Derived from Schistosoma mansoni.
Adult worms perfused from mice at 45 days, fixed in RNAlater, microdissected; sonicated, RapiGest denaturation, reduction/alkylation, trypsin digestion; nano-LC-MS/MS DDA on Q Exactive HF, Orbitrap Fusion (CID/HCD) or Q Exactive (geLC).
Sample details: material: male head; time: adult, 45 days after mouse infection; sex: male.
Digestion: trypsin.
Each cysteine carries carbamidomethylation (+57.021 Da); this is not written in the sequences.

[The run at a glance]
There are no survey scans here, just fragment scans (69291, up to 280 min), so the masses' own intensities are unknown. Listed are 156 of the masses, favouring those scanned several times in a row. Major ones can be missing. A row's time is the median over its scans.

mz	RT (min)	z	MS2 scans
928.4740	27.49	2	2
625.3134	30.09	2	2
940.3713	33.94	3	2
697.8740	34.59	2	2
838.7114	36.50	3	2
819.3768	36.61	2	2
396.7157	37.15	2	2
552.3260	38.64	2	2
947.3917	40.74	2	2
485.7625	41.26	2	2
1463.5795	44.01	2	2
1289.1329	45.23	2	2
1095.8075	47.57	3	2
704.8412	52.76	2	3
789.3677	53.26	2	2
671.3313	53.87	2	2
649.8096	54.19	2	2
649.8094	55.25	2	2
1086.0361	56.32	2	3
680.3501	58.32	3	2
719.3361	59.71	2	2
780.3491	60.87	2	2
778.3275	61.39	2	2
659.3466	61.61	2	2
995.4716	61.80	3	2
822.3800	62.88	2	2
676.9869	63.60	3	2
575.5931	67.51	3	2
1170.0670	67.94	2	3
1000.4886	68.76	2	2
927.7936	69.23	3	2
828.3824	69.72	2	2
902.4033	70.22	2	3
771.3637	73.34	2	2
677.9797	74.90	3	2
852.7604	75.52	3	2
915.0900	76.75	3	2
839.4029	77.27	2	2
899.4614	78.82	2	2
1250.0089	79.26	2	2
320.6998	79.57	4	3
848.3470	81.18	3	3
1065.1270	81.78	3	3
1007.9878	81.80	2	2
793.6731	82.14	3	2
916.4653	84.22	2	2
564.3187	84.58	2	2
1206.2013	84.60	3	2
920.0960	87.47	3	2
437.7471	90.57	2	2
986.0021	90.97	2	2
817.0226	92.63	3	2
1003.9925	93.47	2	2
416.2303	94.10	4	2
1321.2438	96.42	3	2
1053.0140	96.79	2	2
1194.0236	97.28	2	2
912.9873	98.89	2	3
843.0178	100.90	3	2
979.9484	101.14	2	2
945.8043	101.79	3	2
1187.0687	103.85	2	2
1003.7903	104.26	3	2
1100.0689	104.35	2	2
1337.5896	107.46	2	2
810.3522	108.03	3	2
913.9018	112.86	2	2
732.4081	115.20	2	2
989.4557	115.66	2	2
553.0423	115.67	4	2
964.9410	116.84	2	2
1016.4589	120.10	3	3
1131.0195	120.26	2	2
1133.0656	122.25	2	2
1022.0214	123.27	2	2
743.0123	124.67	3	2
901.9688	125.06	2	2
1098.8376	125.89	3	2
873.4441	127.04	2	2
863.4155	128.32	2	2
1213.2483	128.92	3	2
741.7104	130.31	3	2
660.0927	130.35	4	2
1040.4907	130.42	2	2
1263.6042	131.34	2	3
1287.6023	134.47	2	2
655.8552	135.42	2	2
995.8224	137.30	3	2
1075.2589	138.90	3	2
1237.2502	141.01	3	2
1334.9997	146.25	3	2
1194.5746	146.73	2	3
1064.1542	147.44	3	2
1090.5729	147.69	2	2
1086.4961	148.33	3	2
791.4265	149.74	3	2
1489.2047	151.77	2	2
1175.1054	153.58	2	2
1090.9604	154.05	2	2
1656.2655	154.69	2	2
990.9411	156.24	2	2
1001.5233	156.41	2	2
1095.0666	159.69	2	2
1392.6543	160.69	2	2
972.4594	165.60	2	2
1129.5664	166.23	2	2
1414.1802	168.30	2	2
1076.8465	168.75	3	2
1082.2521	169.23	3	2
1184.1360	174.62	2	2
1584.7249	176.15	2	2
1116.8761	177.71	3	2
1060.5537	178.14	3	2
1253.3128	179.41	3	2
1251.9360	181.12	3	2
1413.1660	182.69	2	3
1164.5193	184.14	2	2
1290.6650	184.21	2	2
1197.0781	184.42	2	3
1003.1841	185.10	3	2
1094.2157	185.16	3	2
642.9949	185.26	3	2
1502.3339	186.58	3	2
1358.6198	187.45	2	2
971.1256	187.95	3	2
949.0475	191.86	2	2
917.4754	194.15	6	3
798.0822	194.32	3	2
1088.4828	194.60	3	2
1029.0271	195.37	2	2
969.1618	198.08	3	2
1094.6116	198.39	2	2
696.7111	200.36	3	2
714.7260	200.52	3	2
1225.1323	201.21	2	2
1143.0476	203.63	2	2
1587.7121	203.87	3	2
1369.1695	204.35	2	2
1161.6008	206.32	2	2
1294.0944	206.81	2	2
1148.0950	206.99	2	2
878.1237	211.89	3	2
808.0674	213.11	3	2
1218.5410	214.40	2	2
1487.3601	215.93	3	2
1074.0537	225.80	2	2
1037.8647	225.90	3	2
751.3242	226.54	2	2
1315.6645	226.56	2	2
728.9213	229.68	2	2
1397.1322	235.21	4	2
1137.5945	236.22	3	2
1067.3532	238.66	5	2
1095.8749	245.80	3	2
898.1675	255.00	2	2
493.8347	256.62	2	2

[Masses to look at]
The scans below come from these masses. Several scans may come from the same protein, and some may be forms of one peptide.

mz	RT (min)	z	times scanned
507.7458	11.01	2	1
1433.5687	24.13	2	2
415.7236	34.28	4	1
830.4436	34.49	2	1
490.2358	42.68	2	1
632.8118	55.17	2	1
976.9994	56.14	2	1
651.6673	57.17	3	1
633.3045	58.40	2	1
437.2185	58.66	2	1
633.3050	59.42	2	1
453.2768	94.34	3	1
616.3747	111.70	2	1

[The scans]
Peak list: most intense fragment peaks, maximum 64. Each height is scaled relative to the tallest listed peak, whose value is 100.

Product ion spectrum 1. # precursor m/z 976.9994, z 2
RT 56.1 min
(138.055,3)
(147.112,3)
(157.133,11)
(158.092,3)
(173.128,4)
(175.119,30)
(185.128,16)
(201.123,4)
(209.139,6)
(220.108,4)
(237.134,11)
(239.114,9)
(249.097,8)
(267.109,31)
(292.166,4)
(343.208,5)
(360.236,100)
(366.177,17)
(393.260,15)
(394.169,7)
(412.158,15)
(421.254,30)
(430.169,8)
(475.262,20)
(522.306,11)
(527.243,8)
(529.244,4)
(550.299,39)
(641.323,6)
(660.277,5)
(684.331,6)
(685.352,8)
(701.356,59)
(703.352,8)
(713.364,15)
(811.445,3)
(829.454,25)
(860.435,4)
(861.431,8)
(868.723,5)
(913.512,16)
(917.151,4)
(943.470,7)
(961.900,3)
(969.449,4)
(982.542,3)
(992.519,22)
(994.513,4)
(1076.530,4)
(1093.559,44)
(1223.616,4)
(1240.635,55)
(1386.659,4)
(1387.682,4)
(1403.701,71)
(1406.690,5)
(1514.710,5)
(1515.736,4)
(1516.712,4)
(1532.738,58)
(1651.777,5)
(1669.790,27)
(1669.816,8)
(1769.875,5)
Peak identities:
157.133  a(2)
158.092  y(1)-NH3
175.119  y(1)
185.128  b(2)
209.139  internal VH-CO
237.134  internal VH
239.114  internal HE-CO
249.097  internal HE-H2O
267.109  internal HE
292.166  internal YK
343.208  y(3)-NH3
360.236  y(3)
366.177  internal VHE
393.260  a(4)
421.254  b(4)
430.169  internal HEY
475.262  y(4)
522.306  a(5)
527.243  internal PEDGK
529.244  internal VHEY
550.299  b(5)
684.331  y(6)-NH3
701.356  y(6)
713.364  b(6)
811.445  y(7)-H2O
829.454  y(7)
860.435  b(7)
943.470  b(8)-H2O
992.519  y(8)
1076.530  y(9)-NH3
1093.559  y(9)
1223.616  y(10)-NH3
1240.635  y(10)
1386.659  y(11)-NH3
1403.701  y(11)
1514.710  y(12)-H2O
1532.738  y(12)
1651.777  y(13)-H2O
1669.790  y(13)
Proposed peptide: ALVHEYFTYKPEDGKR
Probability correct: 99%
Alternative assignments: n/a
Source protein: Elongation factor 1-gamma, putative (G4LXB1)

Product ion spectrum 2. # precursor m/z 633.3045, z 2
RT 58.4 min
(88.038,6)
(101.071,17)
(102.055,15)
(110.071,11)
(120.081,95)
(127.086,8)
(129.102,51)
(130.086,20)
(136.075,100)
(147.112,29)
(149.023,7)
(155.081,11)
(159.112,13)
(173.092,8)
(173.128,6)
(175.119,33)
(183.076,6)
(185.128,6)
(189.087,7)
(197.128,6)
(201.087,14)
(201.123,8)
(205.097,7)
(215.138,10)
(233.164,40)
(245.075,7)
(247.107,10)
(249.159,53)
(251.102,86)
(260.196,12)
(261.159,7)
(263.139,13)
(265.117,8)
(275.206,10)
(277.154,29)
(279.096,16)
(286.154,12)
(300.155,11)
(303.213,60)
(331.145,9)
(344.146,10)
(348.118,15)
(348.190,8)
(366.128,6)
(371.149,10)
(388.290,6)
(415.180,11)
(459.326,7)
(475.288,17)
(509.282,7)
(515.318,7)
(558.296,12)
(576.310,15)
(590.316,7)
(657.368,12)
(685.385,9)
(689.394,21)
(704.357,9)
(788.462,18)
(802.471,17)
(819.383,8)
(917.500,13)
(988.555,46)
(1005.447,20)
Peak identities:
88.038  D immonium
102.055  E immonium
120.081  F immonium
129.102  y(1)-H2O
130.086  y(1)-NH3
147.112  y(1)
233.164  a(2)
260.196  y(2)
261.159  b(2)
475.288  y(4)
590.316  y(5)
704.357  y(6)
819.383  y(7)
1005.447  y(9)
Proposed peptide: IFGEDNN[Deamidated]NTIK
Probability correct: 90%
Alternative assignments: n/a
Source protein: Elongation factor 1-gamma, putative (G4LXB1)

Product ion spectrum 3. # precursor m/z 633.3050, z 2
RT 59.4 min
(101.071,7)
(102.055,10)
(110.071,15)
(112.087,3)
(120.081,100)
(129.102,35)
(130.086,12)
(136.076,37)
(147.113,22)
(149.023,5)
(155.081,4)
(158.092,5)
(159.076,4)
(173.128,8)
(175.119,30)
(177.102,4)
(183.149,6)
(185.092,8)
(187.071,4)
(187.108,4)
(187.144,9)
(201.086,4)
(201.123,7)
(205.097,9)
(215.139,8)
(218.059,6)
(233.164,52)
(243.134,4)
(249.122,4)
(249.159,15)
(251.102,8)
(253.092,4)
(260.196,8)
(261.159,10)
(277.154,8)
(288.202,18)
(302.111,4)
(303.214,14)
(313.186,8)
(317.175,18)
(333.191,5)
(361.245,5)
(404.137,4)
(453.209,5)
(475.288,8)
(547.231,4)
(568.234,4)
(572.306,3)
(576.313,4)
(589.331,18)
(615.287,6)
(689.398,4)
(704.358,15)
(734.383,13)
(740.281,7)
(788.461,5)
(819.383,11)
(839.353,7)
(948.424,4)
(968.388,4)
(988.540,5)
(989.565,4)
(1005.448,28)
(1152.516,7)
Same precursor as scan 2. A modification may sit on another residue here, which would move the fragments between the two sites. Shared peaks include that scan's b(2), y(1), y(2), y(4), y(6), y(7) and y(9).
Peak identities:
102.055  E immonium
120.081  F immonium
129.102  y(1)-H2O
130.086  y(1)-NH3
147.113  y(1)
159.076  internal GE-CO
177.102  internal FG-CO
187.071  internal GE
187.144  internal TI-CO
205.097  internal FG
215.139  internal TI
233.164  a(2)
260.196  y(2)
261.159  b(2)
361.245  y(3)
475.288  y(4)
572.306  y(5)-NH3
589.331  y(5)
704.358  y(6)
819.383  y(7)
948.424  y(8)
1005.448  y(9)
1152.516  y(10)
Proposed peptide: IFGEDN[Deamidated]NNTIK
Probability correct: 98%
Alternative assignments: n/a
Source protein: Elongation factor 1-gamma, putative (G4LXB1)

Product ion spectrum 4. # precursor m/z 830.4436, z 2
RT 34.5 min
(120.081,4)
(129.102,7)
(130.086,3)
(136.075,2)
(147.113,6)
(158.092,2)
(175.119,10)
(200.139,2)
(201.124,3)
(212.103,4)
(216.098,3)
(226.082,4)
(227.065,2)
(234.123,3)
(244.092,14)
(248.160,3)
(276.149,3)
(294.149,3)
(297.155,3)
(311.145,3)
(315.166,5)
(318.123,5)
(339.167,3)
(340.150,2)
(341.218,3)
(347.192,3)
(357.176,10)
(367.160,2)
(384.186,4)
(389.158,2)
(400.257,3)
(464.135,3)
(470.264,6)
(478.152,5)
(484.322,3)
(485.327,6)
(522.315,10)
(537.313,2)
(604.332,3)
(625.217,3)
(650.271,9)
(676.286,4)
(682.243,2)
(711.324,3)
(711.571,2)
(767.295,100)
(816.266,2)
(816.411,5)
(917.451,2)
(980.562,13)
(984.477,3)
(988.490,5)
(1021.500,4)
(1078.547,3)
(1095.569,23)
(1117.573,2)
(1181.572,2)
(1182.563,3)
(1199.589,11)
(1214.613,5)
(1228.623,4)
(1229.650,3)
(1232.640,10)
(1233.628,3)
Peak identities:
158.092  y(1)-NH3
175.119  y(1)
201.124  b(2)
297.155  b(3)-H2O
315.166  b(3)
522.315  y(4)
980.562  y(8)
1078.547  y(9)-NH3
1095.569  y(9)
1232.640  y(10)
Proposed peptide: ISNIHN[Deamidated]GCLKPLHR
Probability correct: 99%
Alternative assignments: n/a
Source protein: Tetraspanin, putative (G4LWW2)

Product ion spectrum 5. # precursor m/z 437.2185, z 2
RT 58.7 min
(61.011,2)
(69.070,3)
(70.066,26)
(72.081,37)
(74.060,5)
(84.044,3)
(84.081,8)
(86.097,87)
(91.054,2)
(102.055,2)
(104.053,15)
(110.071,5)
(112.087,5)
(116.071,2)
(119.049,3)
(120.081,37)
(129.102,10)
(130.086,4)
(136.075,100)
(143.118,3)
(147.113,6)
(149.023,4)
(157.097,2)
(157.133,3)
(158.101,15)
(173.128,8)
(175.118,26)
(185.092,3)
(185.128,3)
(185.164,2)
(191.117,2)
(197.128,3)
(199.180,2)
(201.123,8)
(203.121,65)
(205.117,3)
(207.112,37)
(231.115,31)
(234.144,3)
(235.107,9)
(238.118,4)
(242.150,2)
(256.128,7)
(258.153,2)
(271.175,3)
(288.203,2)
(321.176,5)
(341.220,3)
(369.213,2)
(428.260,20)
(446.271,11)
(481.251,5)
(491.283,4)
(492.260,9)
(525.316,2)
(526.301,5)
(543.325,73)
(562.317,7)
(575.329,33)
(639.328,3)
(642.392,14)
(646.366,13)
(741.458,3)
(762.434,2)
Peak identities:
86.097  L/I immonium
104.053  M immonium
112.087  R-NH3 immonium
120.081  F immonium
136.075  Y immonium
175.118  y(1)
207.112  a(2)
235.107  b(2)
238.118  y(4)-NH3++
428.260  y(4)-CH4SO
492.260  y(4)
575.329  y(5)-CH4SO
639.328  y(5)
646.366  y(6)-CH4SO
Proposed peptide: YAFGIM[Oxidation]R
Probability correct: 90%
Alternative assignments: n/a
Source protein: Elongation factor 1-gamma, putative (G4LXB1)
Likely co-fragmented peptide: MVVPSALR, charge 2, m/z 436.76; its peaks: b(2) 231.115, y(2) 288.203, y(4) 446.271, y(5) 543.325, y(6) 642.392, y(7) 741.458

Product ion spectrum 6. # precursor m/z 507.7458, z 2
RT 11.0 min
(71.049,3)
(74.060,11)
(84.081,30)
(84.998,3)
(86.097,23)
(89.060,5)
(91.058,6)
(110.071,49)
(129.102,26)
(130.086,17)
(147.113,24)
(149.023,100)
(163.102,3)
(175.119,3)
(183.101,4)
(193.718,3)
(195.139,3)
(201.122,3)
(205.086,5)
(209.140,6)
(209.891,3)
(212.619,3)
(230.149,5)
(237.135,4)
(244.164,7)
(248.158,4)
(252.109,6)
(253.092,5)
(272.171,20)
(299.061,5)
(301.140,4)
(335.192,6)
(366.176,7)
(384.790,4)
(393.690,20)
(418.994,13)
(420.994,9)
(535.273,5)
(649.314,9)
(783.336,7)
Peak identities:
74.060  T immonium
84.081  K-NH3 immonium
86.097  L/I immonium
110.071  H immonium
129.102  y(1)-H2O
130.086  y(1)-NH3
147.113  y(1)
201.122  a(2)
230.149  y(2)-H2O
248.158  y(2)
335.192  y(3)
366.176  b(3)
393.690  y(7)++
535.273  y(5)
649.314  y(6)
Proposed peptide: LDHNAESTK
Probability correct: 99%
Alternative assignments: n/a
Source protein: Elongation factor 1-gamma, putative (G4LXB1)

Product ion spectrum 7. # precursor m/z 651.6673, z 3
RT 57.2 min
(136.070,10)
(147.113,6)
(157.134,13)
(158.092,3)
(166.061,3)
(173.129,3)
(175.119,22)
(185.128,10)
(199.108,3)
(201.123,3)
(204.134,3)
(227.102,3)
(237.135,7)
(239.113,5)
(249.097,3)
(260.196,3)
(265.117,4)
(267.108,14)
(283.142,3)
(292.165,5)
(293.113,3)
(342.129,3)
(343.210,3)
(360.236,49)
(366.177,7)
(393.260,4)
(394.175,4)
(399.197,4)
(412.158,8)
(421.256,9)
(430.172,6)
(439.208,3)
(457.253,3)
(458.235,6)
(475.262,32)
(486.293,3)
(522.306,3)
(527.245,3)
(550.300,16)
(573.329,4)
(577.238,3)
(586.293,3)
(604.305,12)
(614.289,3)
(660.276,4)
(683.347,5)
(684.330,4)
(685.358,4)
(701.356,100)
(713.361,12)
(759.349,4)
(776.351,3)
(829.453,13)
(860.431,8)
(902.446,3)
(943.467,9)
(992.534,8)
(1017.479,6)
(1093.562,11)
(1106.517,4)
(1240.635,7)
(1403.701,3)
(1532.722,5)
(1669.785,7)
Same neutral mass as scan 1, in a different charge state. Recurring here: that scan's y(3), y(4), y(6), y(7), y(9), y(10), y(11) and y(13).
Peak identities:
157.134  a(2)
158.092  y(1)-NH3
175.119  y(1)
185.128  b(2)
199.108  internal PE-CO
227.102  internal PE
237.135  internal VH
239.113  internal HE-CO
249.097  internal HE-H2O
265.117  internal TY
267.108  internal HE
292.165  internal YK
293.113  internal EY
342.129  internal PED
343.210  y(3)-NH3
360.236  y(3)
366.177  internal VHE
393.260  a(4)
412.158  internal HEY-H2O
421.256  b(4)
430.172  internal HEY
457.253  y(4)-H2O
458.235  y(4)-NH3
475.262  y(4)
522.306  a(5)
527.245  internal PEDGK
550.300  b(5)
577.238  internal HEYF
586.293  y(5)-H2O
604.305  y(5)
683.347  y(6)-H2O
684.330  y(6)-NH3
701.356  y(6)
713.361  b(6)
829.453  y(7)
860.431  b(7)
943.467  b(8)-H2O
1093.562  y(9)
1240.635  y(10)
1403.701  y(11)
1669.785  y(13)
Proposed peptide: ALVHEYFTYKPEDGKR
Probability correct: 99%
Alternative assignments: n/a
Source protein: Elongation factor 1-gamma, putative (G4LXB1)

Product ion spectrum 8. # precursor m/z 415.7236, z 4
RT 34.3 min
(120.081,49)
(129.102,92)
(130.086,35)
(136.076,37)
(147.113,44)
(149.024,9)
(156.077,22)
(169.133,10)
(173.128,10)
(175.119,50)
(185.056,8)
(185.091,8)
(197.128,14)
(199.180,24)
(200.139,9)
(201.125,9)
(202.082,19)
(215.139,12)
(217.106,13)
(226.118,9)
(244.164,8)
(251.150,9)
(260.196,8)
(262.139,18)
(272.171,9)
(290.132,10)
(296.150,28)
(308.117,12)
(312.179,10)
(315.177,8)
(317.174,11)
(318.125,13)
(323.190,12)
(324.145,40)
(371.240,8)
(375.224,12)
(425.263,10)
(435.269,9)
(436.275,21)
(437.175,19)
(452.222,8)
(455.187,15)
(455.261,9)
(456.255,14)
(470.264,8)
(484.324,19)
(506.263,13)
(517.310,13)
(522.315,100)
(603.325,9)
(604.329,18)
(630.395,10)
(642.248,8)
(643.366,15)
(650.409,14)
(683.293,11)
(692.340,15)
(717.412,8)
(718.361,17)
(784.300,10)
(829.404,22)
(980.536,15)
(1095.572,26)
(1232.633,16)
The same neutral mass as scan 4, at another charge and at about the same time. Shared peaks include that scan's b(2), y(1), y(4), y(9) and y(10).
Peak identities:
173.128  a(2)
175.119  y(1)
201.125  b(2)
312.179  y(2)
425.263  y(3)
522.315  y(4)
650.409  y(5)
1095.572  y(9)
1232.633  y(10)
Proposed peptide: ISNIHN[Deamidated]GCLKPLHR
Probability correct: 95%
Alternative assignments: n/a
Source protein: Tetraspanin, putative (G4LWW2)

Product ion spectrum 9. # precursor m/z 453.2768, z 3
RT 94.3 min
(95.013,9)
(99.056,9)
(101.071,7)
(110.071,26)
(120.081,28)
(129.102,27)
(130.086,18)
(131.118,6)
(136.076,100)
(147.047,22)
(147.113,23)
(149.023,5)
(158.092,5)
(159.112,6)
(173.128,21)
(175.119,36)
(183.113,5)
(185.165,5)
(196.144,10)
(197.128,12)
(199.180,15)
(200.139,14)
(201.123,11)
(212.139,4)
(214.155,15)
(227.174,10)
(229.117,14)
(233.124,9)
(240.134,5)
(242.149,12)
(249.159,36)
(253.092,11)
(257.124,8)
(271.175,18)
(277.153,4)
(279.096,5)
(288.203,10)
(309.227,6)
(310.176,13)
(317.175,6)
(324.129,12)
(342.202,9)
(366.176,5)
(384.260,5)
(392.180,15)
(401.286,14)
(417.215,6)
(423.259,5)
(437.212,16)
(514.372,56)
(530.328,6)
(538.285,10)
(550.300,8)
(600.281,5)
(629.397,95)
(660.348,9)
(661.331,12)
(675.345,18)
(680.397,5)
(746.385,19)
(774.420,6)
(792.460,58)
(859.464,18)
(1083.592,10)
Peak identities: -
Proposed peptide: unknown
Part of the spectrum fits: GSIQILAHDLYK, charge 3, m/z 453.25; its peaks: y(1) 147.113, y(2) 310.176, y(3) 423.259, y(4) 538.285, y(5) 675.345, y(6) 746.385, y(7) 859.464

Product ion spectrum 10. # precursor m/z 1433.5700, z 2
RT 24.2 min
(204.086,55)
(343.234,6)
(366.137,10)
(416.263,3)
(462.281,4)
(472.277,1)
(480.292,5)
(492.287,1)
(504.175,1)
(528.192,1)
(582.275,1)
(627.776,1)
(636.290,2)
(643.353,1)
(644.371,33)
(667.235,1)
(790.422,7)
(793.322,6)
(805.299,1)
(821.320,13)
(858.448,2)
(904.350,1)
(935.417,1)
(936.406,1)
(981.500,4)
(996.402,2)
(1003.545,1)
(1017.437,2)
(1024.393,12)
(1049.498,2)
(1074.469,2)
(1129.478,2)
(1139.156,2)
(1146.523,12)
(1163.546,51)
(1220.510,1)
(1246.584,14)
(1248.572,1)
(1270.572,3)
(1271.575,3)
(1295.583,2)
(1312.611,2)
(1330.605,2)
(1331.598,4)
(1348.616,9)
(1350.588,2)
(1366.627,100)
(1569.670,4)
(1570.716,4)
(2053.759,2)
Peak identities:
204.086  oxonium HexNAc
343.234  y(3)
366.137  oxonium HexHexNAc
462.281  y(4)-H2O
480.292  y(4)
504.175  b(5)-NH3
528.192  oxonium Hex2HexNAc
582.275  Y0++
643.353  y(5)
667.235  b(6)-NH3
790.422  y(6)
793.322  a(7)
821.320  b(7)
1017.437  b(9)
1049.498  y(9)
1163.546  Y0
1366.627  Y1
Proposed peptide: N[Glycan:HexNAc2Hex8]GSDFYHPVK
Probability correct: 90%
Alternative assignments: n/a
Source protein: Tetraspanin, putative (G4LWW2)

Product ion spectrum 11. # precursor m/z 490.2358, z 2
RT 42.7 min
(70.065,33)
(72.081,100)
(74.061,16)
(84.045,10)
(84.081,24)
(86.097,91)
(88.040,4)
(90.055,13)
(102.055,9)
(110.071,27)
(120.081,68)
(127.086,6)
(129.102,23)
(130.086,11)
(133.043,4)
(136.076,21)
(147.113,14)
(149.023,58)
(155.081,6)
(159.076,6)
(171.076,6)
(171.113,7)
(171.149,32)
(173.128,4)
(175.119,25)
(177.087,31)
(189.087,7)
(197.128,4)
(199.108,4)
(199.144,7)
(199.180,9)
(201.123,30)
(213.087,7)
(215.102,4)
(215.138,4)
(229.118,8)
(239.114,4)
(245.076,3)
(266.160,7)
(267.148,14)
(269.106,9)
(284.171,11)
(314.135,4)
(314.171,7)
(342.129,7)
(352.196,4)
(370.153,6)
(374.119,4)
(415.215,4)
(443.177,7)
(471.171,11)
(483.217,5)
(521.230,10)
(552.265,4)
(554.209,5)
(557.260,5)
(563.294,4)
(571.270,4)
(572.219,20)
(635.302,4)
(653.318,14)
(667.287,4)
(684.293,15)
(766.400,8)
Peak identities:
70.065  P immonium
86.097  L/I immonium
88.040  D immonium
136.076  Y immonium
171.113  b(2)
175.119  y(1)
563.294  y(5)
Proposed peptide: LGDMYAPGR
Probability correct: 90%
Alternative assignments: n/a
Source protein: N-acetyltransferase domain-containing protein (A0A5K4F2M1)

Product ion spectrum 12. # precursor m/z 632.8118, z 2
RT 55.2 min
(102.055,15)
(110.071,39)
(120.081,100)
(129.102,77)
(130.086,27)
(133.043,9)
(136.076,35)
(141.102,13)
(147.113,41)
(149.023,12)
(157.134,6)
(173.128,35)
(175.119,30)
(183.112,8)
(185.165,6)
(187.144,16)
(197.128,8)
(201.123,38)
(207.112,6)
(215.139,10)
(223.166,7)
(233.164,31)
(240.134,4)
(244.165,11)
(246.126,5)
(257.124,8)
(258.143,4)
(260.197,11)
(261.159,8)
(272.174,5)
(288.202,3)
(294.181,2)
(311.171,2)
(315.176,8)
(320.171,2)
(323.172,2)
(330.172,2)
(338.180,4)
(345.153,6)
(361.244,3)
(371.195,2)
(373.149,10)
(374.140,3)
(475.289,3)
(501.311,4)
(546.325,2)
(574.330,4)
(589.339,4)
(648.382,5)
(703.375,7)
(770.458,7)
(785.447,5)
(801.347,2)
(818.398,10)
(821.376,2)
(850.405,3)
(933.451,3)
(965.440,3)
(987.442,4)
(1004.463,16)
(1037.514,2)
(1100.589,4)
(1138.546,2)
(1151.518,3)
Against scan 2, this peptide measures about 0.99 Da lighter. The peaks in common include that scan's b(2), y(1), y(2) and y(4). Moved by the same mass: scan 2's y(6) to 703.375, y(7) to 818.398, y(9) to 1004.463.
Peak identities:
102.055  E immonium
120.081  F immonium
129.102  y(1)-H2O
130.086  y(1)-NH3
147.113  y(1)
233.164  a(2)
260.197  y(2)
261.159  b(2)
361.244  y(3)
475.289  y(4)
703.375  y(6)
818.398  y(7)
987.442  y(9)-NH3
1004.463  y(9)
Proposed peptide: IFGEDNNNTIK
Probability correct: 99%
Alternative assignments: n/a
Source protein: Elongation factor 1-gamma, putative (G4LXB1)

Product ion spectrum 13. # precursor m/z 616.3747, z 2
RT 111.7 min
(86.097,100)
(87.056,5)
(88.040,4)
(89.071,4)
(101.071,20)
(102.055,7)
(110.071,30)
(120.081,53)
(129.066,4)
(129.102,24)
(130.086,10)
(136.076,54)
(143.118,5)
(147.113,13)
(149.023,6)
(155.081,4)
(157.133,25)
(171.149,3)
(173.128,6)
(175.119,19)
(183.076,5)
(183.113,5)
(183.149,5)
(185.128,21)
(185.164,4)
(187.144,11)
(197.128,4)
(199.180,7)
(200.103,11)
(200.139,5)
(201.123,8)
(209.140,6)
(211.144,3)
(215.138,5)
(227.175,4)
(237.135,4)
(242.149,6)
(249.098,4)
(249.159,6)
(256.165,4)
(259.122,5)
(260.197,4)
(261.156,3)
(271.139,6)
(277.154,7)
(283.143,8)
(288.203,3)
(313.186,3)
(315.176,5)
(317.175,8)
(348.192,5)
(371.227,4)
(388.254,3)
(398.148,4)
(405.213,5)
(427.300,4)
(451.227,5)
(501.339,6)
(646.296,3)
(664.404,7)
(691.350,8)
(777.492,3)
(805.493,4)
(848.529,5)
Peak identities:
86.097  L/I immonium
101.071  Q immonium
129.102  y(1)-H2O
130.086  y(1)-NH3
136.076  Y immonium
147.113  y(1)
157.133  a(2)
185.128  b(2)
200.103  internal AQ
242.149  internal LQ
249.159  internal IY-CO
256.165  b(3)
260.197  y(2)
271.139  internal AQA
277.154  internal IY
313.186  internal LAQ
348.192  internal AIY
371.227  y(3)-NH3
388.254  y(3)
405.213  internal YLQ
501.339  y(4)
664.404  y(5)
777.492  y(6)
848.529  y(7)
Proposed peptide: ALAQAIYLQIK
Probability correct: 99%
Alternative assignments: n/a
Source protein: Putative cyclin fold protein (A0A3Q0KSV7)

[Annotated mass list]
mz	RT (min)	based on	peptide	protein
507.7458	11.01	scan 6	LDHNAESTK	Elongation factor 1-gamma, putative (G4LXB1)
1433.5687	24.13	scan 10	N[Glycan:HexNAc2Hex8]GSDFYHPVK	Tetraspanin, putative (G4LWW2)
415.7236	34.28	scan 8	ISNIHN[Deamidated]GCLKPLHR	Tetraspanin, putative (G4LWW2)
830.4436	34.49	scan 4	ISNIHN[Deamidated]GCLKPLHR	Tetraspanin, putative (G4LWW2)
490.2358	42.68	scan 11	LGDMYAPGR	N-acetyltransferase domain-containing protein (A0A5K4F2M1)
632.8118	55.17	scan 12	IFGEDNNNTIK	Elongation factor 1-gamma, putative (G4LXB1)
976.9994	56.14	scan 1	ALVHEYFTYKPEDGKR	Elongation factor 1-gamma, putative (G4LXB1)
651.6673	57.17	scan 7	ALVHEYFTYKPEDGKR	Elongation factor 1-gamma, putative (G4LXB1)
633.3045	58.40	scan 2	IFGEDNN[Deamidated]NTIK	Elongation factor 1-gamma, putative (G4LXB1)
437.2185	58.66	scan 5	YAFGIM[Oxidation]R	Elongation factor 1-gamma, putative (G4LXB1)
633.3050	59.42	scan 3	IFGEDN[Deamidated]NNTIK	Elongation factor 1-gamma, putative (G4LXB1)
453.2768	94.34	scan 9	unknown	-
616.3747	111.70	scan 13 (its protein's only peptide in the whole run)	ALAQAIYLQIK	Putative cyclin fold protein (A0A3Q0KSV7) (rests on one peptide)

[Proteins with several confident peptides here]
- Scans 1, 2, 3, 5, 6, 7 and 12: 4 peptides of Elongation factor 1-gamma, putative (G4LXB1). These scans cover residues 339-356 and 386-410 of its 417 residues.
- Scans 4, 8 and 10: 2 peptides of Tetraspanin, putative (G4LWW2). These scans cover residues 175-184 and 225-238 of its 272 residues.